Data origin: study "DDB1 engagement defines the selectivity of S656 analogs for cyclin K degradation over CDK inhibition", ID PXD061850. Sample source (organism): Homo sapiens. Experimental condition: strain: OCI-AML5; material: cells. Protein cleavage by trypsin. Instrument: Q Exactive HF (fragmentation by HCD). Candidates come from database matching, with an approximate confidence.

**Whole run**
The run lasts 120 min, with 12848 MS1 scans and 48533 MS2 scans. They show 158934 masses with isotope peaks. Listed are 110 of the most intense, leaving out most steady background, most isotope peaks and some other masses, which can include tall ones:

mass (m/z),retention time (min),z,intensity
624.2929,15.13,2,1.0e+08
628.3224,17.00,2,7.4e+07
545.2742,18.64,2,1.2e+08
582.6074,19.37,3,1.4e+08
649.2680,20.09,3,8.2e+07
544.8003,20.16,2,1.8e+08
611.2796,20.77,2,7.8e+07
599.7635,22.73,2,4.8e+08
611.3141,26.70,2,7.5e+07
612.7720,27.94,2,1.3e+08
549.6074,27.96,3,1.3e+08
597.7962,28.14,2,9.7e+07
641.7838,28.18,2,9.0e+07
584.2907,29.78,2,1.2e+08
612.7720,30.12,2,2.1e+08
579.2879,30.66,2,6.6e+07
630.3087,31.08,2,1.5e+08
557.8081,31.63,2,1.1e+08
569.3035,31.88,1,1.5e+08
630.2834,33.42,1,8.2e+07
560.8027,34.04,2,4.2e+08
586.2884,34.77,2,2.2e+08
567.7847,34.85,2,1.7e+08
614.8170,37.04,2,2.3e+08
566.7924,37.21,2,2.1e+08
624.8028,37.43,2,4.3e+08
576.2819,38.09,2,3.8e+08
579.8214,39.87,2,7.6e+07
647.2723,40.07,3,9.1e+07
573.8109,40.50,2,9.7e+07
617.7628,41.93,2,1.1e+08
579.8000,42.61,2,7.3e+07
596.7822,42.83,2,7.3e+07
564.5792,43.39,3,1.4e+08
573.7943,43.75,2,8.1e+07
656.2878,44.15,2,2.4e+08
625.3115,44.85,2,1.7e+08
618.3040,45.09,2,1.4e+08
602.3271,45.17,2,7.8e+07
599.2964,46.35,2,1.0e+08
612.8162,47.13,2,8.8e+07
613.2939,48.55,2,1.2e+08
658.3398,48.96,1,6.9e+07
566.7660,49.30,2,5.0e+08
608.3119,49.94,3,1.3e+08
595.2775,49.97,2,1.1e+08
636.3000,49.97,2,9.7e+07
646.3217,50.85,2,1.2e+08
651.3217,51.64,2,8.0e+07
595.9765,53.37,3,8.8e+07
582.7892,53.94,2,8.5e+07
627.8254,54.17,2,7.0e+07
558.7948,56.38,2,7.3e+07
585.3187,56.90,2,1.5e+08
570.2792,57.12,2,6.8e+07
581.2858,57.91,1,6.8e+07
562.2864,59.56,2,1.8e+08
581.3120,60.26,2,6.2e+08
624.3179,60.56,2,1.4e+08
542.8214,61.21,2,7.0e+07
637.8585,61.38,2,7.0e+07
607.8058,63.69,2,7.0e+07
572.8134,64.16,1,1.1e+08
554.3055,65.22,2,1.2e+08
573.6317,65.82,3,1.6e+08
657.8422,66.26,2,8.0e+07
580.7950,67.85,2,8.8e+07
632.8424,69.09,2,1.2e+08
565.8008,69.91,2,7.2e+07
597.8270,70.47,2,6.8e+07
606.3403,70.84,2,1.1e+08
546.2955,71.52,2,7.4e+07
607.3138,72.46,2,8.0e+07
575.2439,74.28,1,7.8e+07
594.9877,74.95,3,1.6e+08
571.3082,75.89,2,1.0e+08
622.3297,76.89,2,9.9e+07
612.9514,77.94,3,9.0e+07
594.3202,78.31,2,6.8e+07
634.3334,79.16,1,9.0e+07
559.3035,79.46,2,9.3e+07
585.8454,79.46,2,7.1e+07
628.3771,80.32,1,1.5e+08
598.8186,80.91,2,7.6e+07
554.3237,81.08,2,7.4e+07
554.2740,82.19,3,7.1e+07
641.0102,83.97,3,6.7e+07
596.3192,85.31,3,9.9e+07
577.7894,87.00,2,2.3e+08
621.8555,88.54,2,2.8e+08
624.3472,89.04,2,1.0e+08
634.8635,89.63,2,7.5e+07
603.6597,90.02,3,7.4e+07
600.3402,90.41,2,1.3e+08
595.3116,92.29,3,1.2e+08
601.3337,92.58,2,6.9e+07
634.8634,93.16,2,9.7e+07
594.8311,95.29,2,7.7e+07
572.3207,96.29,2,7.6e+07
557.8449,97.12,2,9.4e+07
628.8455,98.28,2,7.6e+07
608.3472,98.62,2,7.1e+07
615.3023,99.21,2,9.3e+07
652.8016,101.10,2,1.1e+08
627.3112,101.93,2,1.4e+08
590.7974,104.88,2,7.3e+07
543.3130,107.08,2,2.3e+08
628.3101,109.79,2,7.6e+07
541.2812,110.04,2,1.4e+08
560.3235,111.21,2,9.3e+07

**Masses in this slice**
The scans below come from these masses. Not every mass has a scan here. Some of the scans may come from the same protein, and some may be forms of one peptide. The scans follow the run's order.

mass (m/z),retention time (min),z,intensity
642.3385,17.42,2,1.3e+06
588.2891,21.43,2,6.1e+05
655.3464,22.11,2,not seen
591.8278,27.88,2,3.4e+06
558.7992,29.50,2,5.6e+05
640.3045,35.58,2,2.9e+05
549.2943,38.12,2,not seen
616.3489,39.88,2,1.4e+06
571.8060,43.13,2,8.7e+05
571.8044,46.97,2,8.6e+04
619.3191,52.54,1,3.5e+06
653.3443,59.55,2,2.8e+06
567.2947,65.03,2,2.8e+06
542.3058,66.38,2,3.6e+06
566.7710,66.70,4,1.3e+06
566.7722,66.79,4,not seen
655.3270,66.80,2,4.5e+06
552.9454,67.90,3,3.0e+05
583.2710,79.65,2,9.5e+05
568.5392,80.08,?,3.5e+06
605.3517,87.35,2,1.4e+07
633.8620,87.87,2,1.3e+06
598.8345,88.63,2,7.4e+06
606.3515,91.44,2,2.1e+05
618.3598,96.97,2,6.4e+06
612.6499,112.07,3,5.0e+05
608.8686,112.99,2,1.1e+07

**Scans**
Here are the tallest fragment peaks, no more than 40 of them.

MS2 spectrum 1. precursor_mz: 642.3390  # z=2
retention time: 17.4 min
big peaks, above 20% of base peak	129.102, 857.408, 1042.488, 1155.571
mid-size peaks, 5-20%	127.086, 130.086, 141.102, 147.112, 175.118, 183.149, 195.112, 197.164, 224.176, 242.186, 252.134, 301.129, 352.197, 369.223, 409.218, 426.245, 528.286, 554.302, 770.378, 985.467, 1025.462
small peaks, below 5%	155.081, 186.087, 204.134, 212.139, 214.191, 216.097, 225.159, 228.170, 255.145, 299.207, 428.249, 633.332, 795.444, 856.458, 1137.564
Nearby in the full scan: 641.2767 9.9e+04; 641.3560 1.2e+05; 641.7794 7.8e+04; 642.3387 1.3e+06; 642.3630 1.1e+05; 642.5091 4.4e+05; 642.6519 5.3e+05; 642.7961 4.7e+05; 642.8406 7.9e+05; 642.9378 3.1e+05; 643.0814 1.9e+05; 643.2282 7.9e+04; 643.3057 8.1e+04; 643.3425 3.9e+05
What each peak is: 1042.488 y10; 1155.571 y11; 857.408 y8; 352.197 y3-NH3; 985.467 y9; 426.245 y4; 770.378 y7; 369.223 y3; 1025.462 y10-NH3; 175.118 y1; 127.086 internal-GP-CO; 242.186 b2; 224.176 b2-H2O; 409.218 y4-NH3; 252.134 internal-GPP; 195.112 internal-PP; 554.302 y5; 225.159 b2-NH3; 214.191 a2; 155.081 internal-GP; 216.097 internal-QS; 186.087 internal-GQ; 255.145 y2-NH3; 1137.564 y11-H2O; 299.207 b3; 633.332 precursor-H2O++
Candidate peptides:
1. KLGQSESQGPPR, almost certain, 99%
Protein: 26S proteasome non-ATPase regulatory subunit 9 (PSMD9, O00233)

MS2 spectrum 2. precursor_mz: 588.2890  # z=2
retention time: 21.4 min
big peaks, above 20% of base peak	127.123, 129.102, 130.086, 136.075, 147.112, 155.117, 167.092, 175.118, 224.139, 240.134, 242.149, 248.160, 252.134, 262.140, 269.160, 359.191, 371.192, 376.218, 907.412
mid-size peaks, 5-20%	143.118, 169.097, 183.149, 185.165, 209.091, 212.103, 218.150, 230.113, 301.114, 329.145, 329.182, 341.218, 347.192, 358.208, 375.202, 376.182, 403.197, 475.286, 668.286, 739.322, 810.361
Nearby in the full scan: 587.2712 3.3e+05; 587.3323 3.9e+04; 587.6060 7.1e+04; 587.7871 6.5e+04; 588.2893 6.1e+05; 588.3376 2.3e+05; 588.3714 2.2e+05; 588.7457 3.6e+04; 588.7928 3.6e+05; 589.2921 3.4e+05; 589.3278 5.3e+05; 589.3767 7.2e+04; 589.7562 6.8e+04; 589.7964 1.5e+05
What each peak is: 155.117 b1; 129.102 y1-H2O; 147.112 y1; 907.412 y8; 252.134 b2-NH3; 127.123 a1; 136.075 immonium Y; 240.134 internal-PAA; 130.086 y1-NH3; 269.160 b2; 262.140 y2; 212.103 internal-NP; 668.286 y5; 376.182 y3; 739.322 y6; 810.361 y7; 169.097 internal-PA; 403.197 internal-PAAY
Candidate peptides:
1. (+26.02)-KNPAAYENDK, highly likely, 90%
Protein: Cytochrome b-c1 complex subunit 8 (UQCRQ, O14949)

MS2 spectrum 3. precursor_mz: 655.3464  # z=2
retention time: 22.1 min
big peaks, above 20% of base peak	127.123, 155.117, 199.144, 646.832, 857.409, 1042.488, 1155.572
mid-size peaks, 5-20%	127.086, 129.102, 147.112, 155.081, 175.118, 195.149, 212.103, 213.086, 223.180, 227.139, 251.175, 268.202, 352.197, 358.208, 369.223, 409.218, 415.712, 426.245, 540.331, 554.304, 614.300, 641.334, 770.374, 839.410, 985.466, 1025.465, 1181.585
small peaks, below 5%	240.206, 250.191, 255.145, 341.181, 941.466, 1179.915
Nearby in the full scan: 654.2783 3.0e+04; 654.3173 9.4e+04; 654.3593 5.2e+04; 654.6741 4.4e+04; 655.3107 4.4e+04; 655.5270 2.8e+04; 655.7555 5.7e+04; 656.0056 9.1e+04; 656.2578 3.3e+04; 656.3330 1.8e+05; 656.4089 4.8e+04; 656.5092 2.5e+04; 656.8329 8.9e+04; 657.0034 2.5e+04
Relative to scan 1, the neutral mass is about 26.01 Da heavier. The peaks in common include that scan's y3, y4, y5, y7, y8, y9, y10 and y11. Shifted by that mass: that scan's b2 to 268.202.
What each peak is: 1042.488 y10; 155.117 b1; 1155.572 y11; 127.123 a1; 646.832 precursor-NH3++; 857.409 y8; 352.197 y3-NH3; 641.334 y6; 175.118 y1; 127.086 internal-GP-CO; 770.374 y7; 268.202 b2; 1025.465 y10-NH3; 426.245 y4; 369.223 y3; 985.466 y9; 409.218 y4-NH3; 554.304 y5; 155.081 internal-GP; 251.175 b2-NH3; 255.145 y2-NH3; 250.191 b2-H2O; 941.466 b9; 240.206 a2
Candidate peptides:
1. (+26.02)-KLGQSESQGPPR, highly likely, 90%
Protein: 26S proteasome non-ATPase regulatory subunit 9 (PSMD9, O00233)

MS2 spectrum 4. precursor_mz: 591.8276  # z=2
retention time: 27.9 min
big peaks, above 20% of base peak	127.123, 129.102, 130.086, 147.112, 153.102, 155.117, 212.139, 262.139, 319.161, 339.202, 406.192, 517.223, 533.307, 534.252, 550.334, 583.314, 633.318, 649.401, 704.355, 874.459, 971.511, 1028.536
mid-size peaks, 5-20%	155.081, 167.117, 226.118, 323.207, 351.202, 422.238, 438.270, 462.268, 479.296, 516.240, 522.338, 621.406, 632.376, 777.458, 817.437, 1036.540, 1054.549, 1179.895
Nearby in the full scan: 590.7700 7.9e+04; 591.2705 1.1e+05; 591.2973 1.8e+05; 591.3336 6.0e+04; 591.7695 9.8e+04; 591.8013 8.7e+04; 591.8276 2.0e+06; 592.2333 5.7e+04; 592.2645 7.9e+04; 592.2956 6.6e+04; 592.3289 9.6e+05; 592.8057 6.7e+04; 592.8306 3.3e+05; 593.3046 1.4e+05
What each peak is: 155.117 b1; 129.102 y1-H2O; 406.192 y4; 147.112 y1; 130.086 y1-NH3; 971.511 y10; 550.334 b6; 704.355 y7; 649.401 b7; 1028.536 y11; 127.123 a1; 583.314 precursor-NH3++; 533.307 b6-NH3; 262.139 y2; 319.161 y3; 874.459 y9; 633.318 y6; 212.139 b2; 339.202 internal-PGLA; 534.252 y5; 517.223 y5-NH3; 479.296 b5; 621.406 a7; 777.458 b8; 155.081 internal-GP; 462.268 b5-NH3; 522.338 a6; 1036.540 b11; 438.270 internal-PGLAV; 817.437 y8; 516.240 y5-H2O; 632.376 b7-NH3
Candidate peptides:
1. (+26.02)-KGPGLAVQSGDK, highly likely, 90%
Protein: RNA-binding protein 14 (RBM14, Q96PK6)

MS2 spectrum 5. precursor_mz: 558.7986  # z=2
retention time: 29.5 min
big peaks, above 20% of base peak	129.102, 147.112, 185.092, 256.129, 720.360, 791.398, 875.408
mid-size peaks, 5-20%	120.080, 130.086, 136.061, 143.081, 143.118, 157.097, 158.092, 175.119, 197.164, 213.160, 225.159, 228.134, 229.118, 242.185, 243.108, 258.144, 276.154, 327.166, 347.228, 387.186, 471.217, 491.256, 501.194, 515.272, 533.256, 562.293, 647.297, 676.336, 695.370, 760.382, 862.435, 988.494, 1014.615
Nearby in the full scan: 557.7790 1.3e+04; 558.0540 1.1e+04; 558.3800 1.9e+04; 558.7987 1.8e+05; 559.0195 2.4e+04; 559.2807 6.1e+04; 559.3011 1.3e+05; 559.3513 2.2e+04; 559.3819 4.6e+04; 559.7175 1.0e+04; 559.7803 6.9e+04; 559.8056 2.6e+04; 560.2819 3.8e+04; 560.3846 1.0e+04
What each peak is: 129.102 y1-H2O; 875.408 y7; 147.112 y1; 258.144 y2-H2O; 130.086 y1-NH3; 988.494 y8; 760.382 y6; 276.154 y2; 647.297 y5; 387.186 y3-H2O; 471.217 internal-DLNQ; 695.370 b6-NH3; 501.194 internal-NQEE; 242.185 b2; 533.256 y4; 225.159 b2-NH3
Candidate peptides:
1. KLDLNQEEK, almost certain, 99%
Protein: DNA repair protein XRCC1 (XRCC1, P18887)

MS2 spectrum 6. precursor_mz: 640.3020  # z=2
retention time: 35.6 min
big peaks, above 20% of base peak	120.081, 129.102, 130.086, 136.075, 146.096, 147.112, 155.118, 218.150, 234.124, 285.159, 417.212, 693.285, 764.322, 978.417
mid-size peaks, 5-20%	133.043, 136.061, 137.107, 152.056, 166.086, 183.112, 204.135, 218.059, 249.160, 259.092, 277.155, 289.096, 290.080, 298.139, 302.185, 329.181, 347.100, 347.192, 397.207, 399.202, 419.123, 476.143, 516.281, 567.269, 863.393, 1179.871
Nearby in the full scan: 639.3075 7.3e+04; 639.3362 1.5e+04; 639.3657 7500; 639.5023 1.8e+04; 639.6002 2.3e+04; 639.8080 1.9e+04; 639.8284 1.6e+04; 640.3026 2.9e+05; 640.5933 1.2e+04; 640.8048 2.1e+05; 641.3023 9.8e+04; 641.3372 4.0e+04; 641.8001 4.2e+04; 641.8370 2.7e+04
What each peak is: 285.159 b2-NH3; 129.102 y1-H2O; 978.417 y9; 147.112 y1; 218.150 y2; 764.322 y7; 120.081 immonium F; 417.212 b3; 146.096 a1; 130.086 y1-NH3; 693.285 y6; 302.185 b2; 329.181 y3-H2O; 863.393 y8; 347.192 y3; 133.043 immonium C(cam); 218.059 internal-GC(+57.02); 516.281 b4; 290.080 internal-C(+57.02)E; 347.100 internal-GC(+57.02)E; 476.143 internal-GC(+57.02)EE; 259.092 internal-EE; 289.096 internal-AGC(+57.02); 419.123 internal-C(+57.02)EE; 399.202 b3-H2O
Candidate peptides:
1. (+26.02)-FKDVAGC(+57.02)EEAK, highly likely, 85%
Protein: Mitochondrial inner membrane m-AAA protease component AFG3L2 (AFG3L2, Q9Y4W6)

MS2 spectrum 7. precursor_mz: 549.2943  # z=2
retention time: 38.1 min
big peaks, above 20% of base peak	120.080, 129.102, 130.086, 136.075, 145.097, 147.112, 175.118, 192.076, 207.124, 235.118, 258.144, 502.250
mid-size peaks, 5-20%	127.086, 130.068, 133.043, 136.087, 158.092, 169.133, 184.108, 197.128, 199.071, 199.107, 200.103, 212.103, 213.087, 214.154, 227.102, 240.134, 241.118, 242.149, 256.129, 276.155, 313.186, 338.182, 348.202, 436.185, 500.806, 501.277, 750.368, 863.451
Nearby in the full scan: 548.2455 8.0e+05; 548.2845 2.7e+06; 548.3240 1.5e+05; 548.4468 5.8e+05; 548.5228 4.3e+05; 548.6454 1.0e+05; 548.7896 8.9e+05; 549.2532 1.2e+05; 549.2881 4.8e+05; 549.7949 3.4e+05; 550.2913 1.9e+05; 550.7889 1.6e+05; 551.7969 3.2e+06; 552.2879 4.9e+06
What each peak is: 129.102 y1-H2O; 147.112 y1; 130.086 y1-NH3; 502.250 y4; 258.144 y2-H2O; 276.155 y2; 256.129 b2
Candidate peptides:
1. (+26.02)-TQVLQPEEK, more likely than not, 70%
Protein: Mitochondrial inner membrane m-AAA protease component AFG3L2 (AFG3L2, Q9Y4W6), if the peptide is right

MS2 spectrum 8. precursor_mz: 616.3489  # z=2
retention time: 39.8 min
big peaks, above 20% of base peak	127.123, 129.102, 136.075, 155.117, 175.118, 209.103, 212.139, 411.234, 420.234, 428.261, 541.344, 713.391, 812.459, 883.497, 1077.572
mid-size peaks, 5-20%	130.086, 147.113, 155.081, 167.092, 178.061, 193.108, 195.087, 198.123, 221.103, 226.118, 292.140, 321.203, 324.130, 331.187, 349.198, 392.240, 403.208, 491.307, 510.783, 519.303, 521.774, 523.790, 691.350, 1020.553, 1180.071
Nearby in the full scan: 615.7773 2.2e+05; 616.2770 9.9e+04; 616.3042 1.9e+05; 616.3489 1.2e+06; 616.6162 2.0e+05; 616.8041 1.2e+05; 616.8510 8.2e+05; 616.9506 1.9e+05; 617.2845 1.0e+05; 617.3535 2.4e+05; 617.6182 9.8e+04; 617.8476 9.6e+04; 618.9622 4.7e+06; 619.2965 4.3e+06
What each peak is: 541.344 y5; 883.497 y9; 812.459 y8; 713.391 y7; 175.118 y1; 411.234 y4-NH3; 209.103 internal-HA; 428.261 y4; 127.123 a1; 1077.572 y11; 155.117 b1; 212.139 b2; 420.234 b4; 349.198 b3; 155.081 internal-PG; 691.350 b7; 392.240 a4; 510.783 y10++; 491.307 a5; 331.187 b3-H2O; 519.303 b5; 167.092 internal-GH-CO; 321.203 a3; 1020.553 y10; 195.087 internal-GH; 403.208 b4-NH3
Candidate peptides:
1. (+26.02)-KGHAVGDIPGVR, highly likely, 90%
Protein: Small ribosomal subunit protein uS12 (RPS23, P62266)

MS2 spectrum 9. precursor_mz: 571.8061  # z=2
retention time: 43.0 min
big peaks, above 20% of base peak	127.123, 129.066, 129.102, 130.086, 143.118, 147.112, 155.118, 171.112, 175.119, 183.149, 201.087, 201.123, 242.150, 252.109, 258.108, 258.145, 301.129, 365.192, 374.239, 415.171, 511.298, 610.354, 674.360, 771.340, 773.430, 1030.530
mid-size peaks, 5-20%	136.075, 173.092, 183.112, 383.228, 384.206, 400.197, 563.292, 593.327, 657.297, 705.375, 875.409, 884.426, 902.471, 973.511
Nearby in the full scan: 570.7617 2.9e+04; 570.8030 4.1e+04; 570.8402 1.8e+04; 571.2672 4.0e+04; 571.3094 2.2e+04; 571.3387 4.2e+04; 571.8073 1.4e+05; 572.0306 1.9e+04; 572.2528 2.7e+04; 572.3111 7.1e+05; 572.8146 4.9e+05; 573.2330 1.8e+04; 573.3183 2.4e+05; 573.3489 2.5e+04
What each peak is: 129.102 y1-H2O; 147.112 y1; 155.118 b1; 130.086 y1-NH3; 127.123 a1; 258.145 y2-H2O; 610.354 b5; 383.228 b3; 593.327 b5-NH3; 563.292 precursor-NH3++; 875.409 y7
Candidate peptides:
1. (+26.02)-KLDLNQEEK, highly likely, 85%
Protein: DNA repair protein XRCC1 (XRCC1, P18887)

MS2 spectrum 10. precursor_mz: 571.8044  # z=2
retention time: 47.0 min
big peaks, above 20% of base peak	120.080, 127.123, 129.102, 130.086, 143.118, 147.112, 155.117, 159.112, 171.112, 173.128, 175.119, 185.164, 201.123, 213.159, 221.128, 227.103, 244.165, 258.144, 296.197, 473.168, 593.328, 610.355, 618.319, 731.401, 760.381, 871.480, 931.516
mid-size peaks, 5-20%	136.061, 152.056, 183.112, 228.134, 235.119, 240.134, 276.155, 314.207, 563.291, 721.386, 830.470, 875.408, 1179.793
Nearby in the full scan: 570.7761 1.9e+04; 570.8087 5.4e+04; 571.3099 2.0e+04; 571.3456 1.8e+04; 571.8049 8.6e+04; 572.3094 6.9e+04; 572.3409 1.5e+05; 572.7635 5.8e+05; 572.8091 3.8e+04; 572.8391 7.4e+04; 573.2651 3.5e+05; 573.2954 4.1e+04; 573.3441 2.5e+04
Same precursor as scan 9, but 4 min later. Recurring here: scan 9's b1, b5, y1 and y7.
What each peak is: 129.102 y1-H2O; 147.112 y1; 155.117 b1; 130.086 y1-NH3; 127.123 a1; 258.144 y2-H2O; 760.381 y6; 610.355 b5; 593.328 b5-NH3; 276.155 y2; 721.386 b6-NH3; 563.291 precursor-NH3++; 875.408 y7
Candidate peptides:
1. (+26.02)-KLDLNQEEK, highly likely, 90%
Protein: DNA repair protein XRCC1 (XRCC1, P18887)

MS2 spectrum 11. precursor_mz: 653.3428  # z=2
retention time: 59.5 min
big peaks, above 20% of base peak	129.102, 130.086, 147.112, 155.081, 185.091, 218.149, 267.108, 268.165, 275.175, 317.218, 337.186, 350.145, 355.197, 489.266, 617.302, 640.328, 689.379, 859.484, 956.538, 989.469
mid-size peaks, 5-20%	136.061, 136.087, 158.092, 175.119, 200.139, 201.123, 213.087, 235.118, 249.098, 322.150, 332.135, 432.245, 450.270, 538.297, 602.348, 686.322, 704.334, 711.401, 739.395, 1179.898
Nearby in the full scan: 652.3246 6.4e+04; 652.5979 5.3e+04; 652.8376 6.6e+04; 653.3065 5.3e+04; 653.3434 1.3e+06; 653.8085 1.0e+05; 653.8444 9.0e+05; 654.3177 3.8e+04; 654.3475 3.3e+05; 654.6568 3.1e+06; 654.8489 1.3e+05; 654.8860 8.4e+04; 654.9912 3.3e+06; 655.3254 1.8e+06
What each peak is: 956.538 y10; 350.145 b3; 129.102 y1-H2O; 147.112 y1; 989.469 b10; 218.149 y2; 130.086 y1-NH3; 267.108 internal-EH; 489.266 y5; 268.165 internal-PGL; 185.091 a2; 355.197 internal-PGLS; 689.379 y7; 859.484 y9; 317.218 y3; 617.302 b6; 155.081 internal-PG; 332.135 b3-H2O; 704.334 b7; 213.087 b2; 235.118 internal-HP; 602.348 y6; 538.297 y11-H2O++; 432.245 y4; 686.322 b7-H2O; 322.150 a3; 249.098 internal-EH-H2O; 201.123 y2-NH3; 200.139 y2-H2O
Candidate peptides:
1. (+26.02)-GEHPGLSIGDVAK, highly likely, 85%
Protein: High mobility group protein B1 (HMGB1, P09429) (or a close relative)

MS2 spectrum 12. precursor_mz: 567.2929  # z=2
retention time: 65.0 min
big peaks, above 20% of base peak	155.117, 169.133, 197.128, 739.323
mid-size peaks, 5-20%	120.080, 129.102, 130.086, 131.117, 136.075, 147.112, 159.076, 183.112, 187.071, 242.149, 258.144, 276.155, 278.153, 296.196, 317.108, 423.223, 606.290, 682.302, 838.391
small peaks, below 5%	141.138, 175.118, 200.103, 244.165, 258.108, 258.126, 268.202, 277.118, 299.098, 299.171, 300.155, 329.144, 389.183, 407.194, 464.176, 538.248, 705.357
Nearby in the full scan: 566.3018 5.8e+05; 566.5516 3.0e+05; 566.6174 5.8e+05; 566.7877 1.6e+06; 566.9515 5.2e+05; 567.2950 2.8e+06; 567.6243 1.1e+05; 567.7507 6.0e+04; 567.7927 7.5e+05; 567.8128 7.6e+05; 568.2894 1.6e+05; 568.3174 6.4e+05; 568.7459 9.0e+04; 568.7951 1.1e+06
What each peak is: 197.128 b2; 169.133 a2; 739.323 y7; 838.391 y8; 296.196 b3; 129.102 y1-H2O; 147.112 y1; 120.080 immonium F; 423.223 y3; 130.086 y1-NH3; 317.108 internal-GGSD; 258.144 y2-H2O; 682.302 y6; 276.155 y2; 538.248 y4; 277.118 internal-FE; 268.202 a3
Candidate peptides:
1. (+26.02)-IGVVGGSDFEK, highly likely, 85%
Protein: Phosphomannomutase 2 (PMM2, O15305)

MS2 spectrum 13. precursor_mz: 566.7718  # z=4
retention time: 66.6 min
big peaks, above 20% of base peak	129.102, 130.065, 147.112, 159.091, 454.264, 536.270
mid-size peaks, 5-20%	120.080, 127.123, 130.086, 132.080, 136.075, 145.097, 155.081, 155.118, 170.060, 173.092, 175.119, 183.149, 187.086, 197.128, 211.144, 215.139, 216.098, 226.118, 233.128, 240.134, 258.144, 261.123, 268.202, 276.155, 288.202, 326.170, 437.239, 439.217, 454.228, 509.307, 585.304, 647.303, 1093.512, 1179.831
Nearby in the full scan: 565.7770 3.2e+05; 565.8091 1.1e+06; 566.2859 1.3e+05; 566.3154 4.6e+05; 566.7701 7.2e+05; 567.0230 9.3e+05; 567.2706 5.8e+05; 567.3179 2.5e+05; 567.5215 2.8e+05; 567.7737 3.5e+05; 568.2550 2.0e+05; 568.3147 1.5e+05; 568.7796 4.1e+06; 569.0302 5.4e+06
What each peak is: 159.091 immonium W; 129.102 y1-H2O; 536.270 y4; 147.112 y1; 454.264 b4; 585.304 b5; 258.144 y2-H2O; 155.118 b1; 454.228 y7++; 276.155 y2; 136.075 immonium Y; 130.086 y1-NH3; 127.123 a1; 439.217 y3; 145.097 internal-TA-CO; 216.098 internal-NT; 437.239 b4-NH3; 647.303 y5-NH3; 1093.512 y9; 233.128 internal-PY-CO; 155.081 internal-TA-H2O; 226.118 internal-QP; 261.123 internal-PY; 173.092 internal-TA; 268.202 b2
Candidate peptides:
1. (+26.02)-KLGEMWNNTAADDKQPYEK, highly likely, 90%
Protein: High mobility group protein B1 (HMGB1, P09429)

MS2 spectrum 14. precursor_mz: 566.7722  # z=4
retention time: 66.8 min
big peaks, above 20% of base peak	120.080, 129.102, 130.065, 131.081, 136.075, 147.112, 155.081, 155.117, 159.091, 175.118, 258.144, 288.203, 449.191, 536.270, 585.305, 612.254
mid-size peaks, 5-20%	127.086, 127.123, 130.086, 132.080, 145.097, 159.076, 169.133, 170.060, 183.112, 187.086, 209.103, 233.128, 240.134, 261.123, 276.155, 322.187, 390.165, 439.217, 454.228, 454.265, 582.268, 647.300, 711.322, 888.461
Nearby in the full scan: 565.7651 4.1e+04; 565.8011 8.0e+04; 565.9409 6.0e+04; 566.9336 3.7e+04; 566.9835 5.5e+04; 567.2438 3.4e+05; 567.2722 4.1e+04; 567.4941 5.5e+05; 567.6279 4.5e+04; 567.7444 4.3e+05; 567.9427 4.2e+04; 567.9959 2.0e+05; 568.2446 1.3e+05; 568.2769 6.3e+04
Same precursor as scan 13 and at about the same time. Recurring here: scan 13's b1, b4, b5, y1, y2, y3, y4 and y7++.
What each peak is: 159.091 immonium W; 136.075 immonium Y; 536.270 y4; 129.102 y1-H2O; 147.112 y1; 155.117 b1; 585.305 b5; 258.144 y2-H2O; 130.086 y1-NH3; 454.265 b4; 276.155 y2; 127.123 a1; 233.128 internal-PY-CO; 454.228 y7++; 261.123 internal-PY; 390.165 internal-PYE; 439.217 y3
Candidate peptides:
1. (+26.02)-KLGEMWNNTAADDKQPYEK, highly likely, 90%
Protein: High mobility group protein B1 (HMGB1, P09429)

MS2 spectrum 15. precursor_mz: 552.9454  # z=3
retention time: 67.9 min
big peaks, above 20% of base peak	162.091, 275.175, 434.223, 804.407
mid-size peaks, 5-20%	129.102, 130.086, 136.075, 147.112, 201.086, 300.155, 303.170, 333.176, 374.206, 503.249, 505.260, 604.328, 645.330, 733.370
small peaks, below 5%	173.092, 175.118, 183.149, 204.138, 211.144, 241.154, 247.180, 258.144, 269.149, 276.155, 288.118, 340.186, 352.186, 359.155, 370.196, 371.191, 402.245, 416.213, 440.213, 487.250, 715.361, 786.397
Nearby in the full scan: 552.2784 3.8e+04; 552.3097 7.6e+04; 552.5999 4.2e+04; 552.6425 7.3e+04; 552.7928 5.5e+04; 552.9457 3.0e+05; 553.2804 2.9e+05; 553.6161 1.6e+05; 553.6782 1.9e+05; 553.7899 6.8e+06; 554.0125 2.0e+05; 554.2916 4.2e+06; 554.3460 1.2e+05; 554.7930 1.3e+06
What each peak is: 645.330 y6; 241.154 a2; 352.186 b3-H2O; 269.149 b2; 370.196 b3; 175.118 y1; 402.245 y4
Candidate peptides:
1. (+26.02)-ELTVSNNDINEAGVR, less likely, 35%
Protein: Ribonuclease inhibitor (RNH1, P13489), if the peptide is right

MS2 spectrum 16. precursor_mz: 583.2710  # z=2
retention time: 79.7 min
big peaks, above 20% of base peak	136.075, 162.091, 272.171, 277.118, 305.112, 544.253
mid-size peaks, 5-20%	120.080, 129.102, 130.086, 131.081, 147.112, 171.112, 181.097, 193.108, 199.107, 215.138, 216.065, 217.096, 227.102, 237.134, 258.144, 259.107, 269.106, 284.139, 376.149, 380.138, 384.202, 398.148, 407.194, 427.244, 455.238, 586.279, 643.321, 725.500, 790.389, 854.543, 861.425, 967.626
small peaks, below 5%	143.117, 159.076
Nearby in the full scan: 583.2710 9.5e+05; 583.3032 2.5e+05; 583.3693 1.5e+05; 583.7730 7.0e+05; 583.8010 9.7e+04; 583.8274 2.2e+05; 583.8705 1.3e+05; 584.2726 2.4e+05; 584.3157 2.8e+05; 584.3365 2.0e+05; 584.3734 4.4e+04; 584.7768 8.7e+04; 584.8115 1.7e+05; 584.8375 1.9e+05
What each peak is: 277.118 a2; 305.112 b2; 136.075 immonium Y; 544.253 y4; 269.106 internal-HM; 384.202 internal-FVH; 376.149 b3; 455.238 internal-AFVH; 861.425 y7; 147.112 y1; 407.194 y3; 129.102 y1-H2O; 790.389 y6; 643.321 y5; 130.086 y1-NH3; 120.080 immonium F; 380.138 internal-HME-H2O; 237.134 internal-VH; 398.148 internal-HME; 258.144 y2-H2O
Candidate peptides:
1. (+26.02)-DYAFVHMEK, highly likely, 85%
Protein: RNA-binding protein 14 (RBM14, Q96PK6)

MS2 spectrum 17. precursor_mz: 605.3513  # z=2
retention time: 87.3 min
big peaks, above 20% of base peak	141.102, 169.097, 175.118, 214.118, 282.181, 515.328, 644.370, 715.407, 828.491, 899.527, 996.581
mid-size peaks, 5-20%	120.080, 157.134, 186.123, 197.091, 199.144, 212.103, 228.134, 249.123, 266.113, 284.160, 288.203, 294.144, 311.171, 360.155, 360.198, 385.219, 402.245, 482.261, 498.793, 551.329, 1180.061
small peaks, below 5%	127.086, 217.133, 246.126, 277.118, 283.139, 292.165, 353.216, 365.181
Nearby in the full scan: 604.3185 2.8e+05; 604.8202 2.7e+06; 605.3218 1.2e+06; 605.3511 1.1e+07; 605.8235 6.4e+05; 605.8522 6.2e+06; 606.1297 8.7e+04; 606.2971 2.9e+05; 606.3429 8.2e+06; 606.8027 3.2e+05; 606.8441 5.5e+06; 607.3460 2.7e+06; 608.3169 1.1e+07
What each peak is: 169.097 internal-PA; 828.491 y7; 715.407 y6; 996.581 y9; 141.102 internal-PA-CO; 899.527 y8; 214.118 b2; 644.370 y5; 515.328 y4; 175.118 y1; 282.181 internal-PAL; 197.091 b2-NH3; 186.123 a2; 212.103 internal-NP; 228.134 internal-LN; 288.203 y2; 498.793 y9++; 482.261 internal-PALAE; 385.219 y3-NH3; 402.245 y3; 311.171 b3; 294.144 b3-NH3; 283.139 internal-NPA; 353.216 internal-PALA; 365.181 b4-NH3
Candidate peptides:
1. VNPALAELNLR, almost certain, 99%
Protein: Ribonuclease inhibitor (RNH1, P13489)

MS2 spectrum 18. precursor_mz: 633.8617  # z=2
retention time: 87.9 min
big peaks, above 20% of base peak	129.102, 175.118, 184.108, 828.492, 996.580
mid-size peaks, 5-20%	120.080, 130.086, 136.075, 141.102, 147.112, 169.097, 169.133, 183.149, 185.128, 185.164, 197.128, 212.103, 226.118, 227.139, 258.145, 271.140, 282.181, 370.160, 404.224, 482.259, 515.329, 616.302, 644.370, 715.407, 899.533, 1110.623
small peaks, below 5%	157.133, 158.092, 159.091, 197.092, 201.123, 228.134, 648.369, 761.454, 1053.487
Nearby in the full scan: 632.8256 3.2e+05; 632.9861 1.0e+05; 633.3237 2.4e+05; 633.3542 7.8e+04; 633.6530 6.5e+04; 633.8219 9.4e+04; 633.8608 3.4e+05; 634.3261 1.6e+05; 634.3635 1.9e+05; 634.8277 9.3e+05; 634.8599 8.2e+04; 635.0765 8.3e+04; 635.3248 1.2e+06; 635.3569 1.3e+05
Compared with scan 17, the neutral mass is about 57.02 Da heavier. Shared peaks include that scan's y1, y4, y5, y6, y7, y8 and y9. Moved by the same mass: that scan's b2 to 271.140.
What each peak is: 129.102 a1; 996.580 y9; 184.108 internal-NP-CO; 175.118 y1; 828.492 y7; 715.407 y6; 271.140 b2; 169.097 internal-PA; 899.533 y8; 515.329 y4; 644.370 y5; 141.102 internal-PA-CO; 1110.623 y10; 212.103 internal-NP; 282.181 internal-PAL; 185.128 internal-AL; 482.259 internal-PALAE; 158.092 y1-NH3; 157.133 internal-AL-CO; 228.134 internal-LN
Candidate peptides:
1. (+57.02)-VNPALAELNLR, highly likely, 85%
Protein: Ribonuclease inhibitor (RNH1, P13489)

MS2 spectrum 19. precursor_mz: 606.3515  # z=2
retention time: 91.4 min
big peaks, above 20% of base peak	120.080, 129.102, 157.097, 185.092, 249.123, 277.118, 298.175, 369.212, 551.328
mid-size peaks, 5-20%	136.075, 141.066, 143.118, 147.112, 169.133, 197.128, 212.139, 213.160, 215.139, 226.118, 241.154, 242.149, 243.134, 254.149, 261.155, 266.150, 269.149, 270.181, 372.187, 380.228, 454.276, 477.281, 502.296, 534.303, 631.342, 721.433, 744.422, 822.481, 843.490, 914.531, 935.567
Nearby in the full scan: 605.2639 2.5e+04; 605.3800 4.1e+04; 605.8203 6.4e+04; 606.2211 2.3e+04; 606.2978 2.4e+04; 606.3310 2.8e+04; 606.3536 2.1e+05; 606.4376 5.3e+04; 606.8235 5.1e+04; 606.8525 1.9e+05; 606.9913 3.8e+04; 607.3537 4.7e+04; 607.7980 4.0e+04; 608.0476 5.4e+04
What each peak is: 185.092 b2; 298.175 b3; 129.102 y1-H2O; 157.097 a2; 369.212 b4; 261.155 y2; 372.187 y3-NH3; 744.422 y6; 270.181 a3; 242.149 internal-GLA; 502.296 y4; 147.112 y1; 843.490 y7; 914.531 y8; 534.303 y10-NH3++; 631.342 y5
Candidate peptides:
1. (+26.02)-TGLAVLELQNK, highly likely, 85%
Protein: Protein strawberry notch homolog 1 (SBNO1, A3KN83)

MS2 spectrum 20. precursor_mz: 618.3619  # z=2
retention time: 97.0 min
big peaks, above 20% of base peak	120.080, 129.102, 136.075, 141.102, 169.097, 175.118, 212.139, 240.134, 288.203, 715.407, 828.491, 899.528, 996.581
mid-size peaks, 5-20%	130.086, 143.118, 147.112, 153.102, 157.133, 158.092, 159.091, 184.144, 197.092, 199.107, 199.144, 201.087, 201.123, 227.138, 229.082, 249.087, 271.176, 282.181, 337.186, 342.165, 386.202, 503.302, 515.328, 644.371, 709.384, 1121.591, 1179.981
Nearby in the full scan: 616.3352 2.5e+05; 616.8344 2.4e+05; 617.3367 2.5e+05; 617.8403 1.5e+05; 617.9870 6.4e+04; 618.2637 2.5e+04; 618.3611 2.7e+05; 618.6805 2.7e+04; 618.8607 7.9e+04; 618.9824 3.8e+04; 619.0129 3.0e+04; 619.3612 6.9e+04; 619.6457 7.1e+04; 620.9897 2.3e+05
Relative to scan 17, this peptide measures about 26.02 Da heavier. Shared peaks include scan 17's y1, y2, y4, y5, y6, y7, y8 and y9. Moved by the same mass: scan 17's b2 to 240.134, b3 to 337.186.
What each peak is: 996.581 y9; 240.134 b2; 212.139 a2; 175.118 y1; 288.203 y2; 828.491 y7; 715.407 y6; 899.528 y8; 141.102 internal-PA-CO; 169.097 internal-PA; 515.328 y4; 644.371 y5; 282.181 internal-PAL; 158.092 y1-NH3; 503.302 b5-H2O; 201.087 internal-AE; 271.176 y2-NH3; 337.186 b3
Candidate peptides:
1. (+26.02)-VNPALAELNLR, highly likely, 85%
Protein: Ribonuclease inhibitor (RNH1, P13489)

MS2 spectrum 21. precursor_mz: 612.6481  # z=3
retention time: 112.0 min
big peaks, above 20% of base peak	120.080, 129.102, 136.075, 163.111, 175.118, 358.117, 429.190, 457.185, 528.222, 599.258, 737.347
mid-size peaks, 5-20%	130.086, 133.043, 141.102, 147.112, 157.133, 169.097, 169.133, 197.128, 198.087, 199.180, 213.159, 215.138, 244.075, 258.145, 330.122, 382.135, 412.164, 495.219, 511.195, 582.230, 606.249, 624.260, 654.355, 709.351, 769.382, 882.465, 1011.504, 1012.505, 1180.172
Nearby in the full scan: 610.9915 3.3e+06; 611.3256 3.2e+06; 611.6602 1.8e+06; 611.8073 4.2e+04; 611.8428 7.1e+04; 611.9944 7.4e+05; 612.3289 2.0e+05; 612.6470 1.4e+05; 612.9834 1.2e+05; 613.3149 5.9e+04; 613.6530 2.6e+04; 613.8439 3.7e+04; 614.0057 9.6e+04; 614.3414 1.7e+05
What each peak is: 457.185 b4; 358.117 b3; 528.222 b5; 599.258 b6; 429.190 a4; 129.102 y1-H2O; 495.219 internal-LDEH; 382.135 internal-DEH; 654.355 y5; 133.043 immonium C(cam); 769.382 y6; 882.465 y7; 511.195 b5-NH3; 130.086 y1-NH3; 1012.505 y8 M+1; 330.122 a3; 1011.504 y8; 244.075 b2; 582.230 b6-NH3; 258.145 y2-NH3; 147.112 y1
Candidate peptides:
1. (+26.02)-C(+57.02)GNVAAILELDEHLQK, highly likely, 90%
Protein: Serine/threonine-protein phosphatase 4 catalytic subunit (PPP4C, P60510)

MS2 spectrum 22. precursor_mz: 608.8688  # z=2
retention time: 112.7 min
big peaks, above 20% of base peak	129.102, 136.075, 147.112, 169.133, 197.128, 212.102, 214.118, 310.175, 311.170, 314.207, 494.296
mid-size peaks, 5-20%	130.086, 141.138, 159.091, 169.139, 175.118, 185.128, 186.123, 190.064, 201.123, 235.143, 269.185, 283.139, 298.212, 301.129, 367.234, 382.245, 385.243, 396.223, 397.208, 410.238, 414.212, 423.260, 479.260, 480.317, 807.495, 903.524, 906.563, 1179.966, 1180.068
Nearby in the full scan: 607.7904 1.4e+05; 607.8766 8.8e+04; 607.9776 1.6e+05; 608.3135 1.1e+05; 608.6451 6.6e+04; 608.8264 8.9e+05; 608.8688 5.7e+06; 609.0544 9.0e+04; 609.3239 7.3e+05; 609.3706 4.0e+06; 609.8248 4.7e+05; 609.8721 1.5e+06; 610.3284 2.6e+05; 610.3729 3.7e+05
What each peak is: 169.133 a2; 197.128 b2; 311.170 b3; 310.175 y2; 136.075 immonium Y; 147.112 y1; 129.102 y1-H2O; 314.207 internal-SLL; 494.296 y4; 214.118 internal-NV; 201.123 internal-SL; 385.243 internal-SLLA; 423.260 y3; 807.495 y7; 479.260 b5-H2O; 185.128 internal-LA; 130.086 y1-NH3; 410.238 b4; 298.212 internal-LLA; 906.563 y8; 382.245 a4; 186.123 internal-NV-CO
Candidate peptides:
1. (+26.02)-VANVSLLALYK, highly likely, 90%
Protein: Small ribosomal subunit protein uS12 (RPS23, P62266)

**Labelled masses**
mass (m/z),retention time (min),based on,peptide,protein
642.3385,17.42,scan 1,KLGQSESQGPPR,PSMD9
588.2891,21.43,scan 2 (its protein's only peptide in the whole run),(+26.02)-KNPAAYENDK,UQCRQ (rests on one peptide)
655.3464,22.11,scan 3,(+26.02)-KLGQSESQGPPR,PSMD9
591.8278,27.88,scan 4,(+26.02)-KGPGLAVQSGDK,RBM14
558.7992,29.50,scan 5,KLDLNQEEK,XRCC1
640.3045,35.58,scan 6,(+26.02)-FKDVAGC(+57.02)EEAK,AFG3L2
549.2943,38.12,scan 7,(+26.02)-TQVLQPEEK (uncertain),"AFG3L2, if the peptide is right"
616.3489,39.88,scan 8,(+26.02)-KGHAVGDIPGVR,RPS23
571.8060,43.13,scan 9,(+26.02)-KLDLNQEEK,XRCC1
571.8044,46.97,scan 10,(+26.02)-KLDLNQEEK,XRCC1
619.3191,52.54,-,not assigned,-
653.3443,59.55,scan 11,(+26.02)-GEHPGLSIGDVAK,HMGB1 (or a close relative)
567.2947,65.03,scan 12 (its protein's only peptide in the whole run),(+26.02)-IGVVGGSDFEK,PMM2 (rests on one peptide)
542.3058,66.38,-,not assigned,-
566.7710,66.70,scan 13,(+26.02)-KLGEMWNNTAADDKQPYEK,HMGB1
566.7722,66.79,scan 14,(+26.02)-KLGEMWNNTAADDKQPYEK,HMGB1
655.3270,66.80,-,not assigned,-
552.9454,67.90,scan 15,(+26.02)-ELTVSNNDINEAGVR (only a guess),"RNH1, if the peptide is right"
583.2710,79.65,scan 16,(+26.02)-DYAFVHMEK,RBM14
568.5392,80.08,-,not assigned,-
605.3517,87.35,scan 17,VNPALAELNLR,RNH1
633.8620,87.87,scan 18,(+57.02)-VNPALAELNLR,RNH1
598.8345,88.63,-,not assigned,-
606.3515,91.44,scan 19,(+26.02)-TGLAVLELQNK,SBNO1
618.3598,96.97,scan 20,(+26.02)-VNPALAELNLR,RNH1
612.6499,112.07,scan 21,(+26.02)-C(+57.02)GNVAAILELDEHLQK,PPP4C
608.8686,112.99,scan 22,(+26.02)-VANVSLLALYK,RPS23

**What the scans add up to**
- Scans 4 and 16: 2 peptides of RNA-binding protein 14 (RBM14, Q96PK6). These scans cover residues 113-121 and 153-164 of its 669 residues.
- Scans 8 and 22: 2 peptides of Small ribosomal subunit protein uS12 (RPS23, P62266). These scans cover residues 108-119 and 125-135 of its 143 residues.
- Scans 11, 13 and 14: 2 peptides of High mobility group protein B1 (HMGB1, P09429). These scans cover residues 115-146 of its 215 residues. 1 of the peptides could also come from a close relative.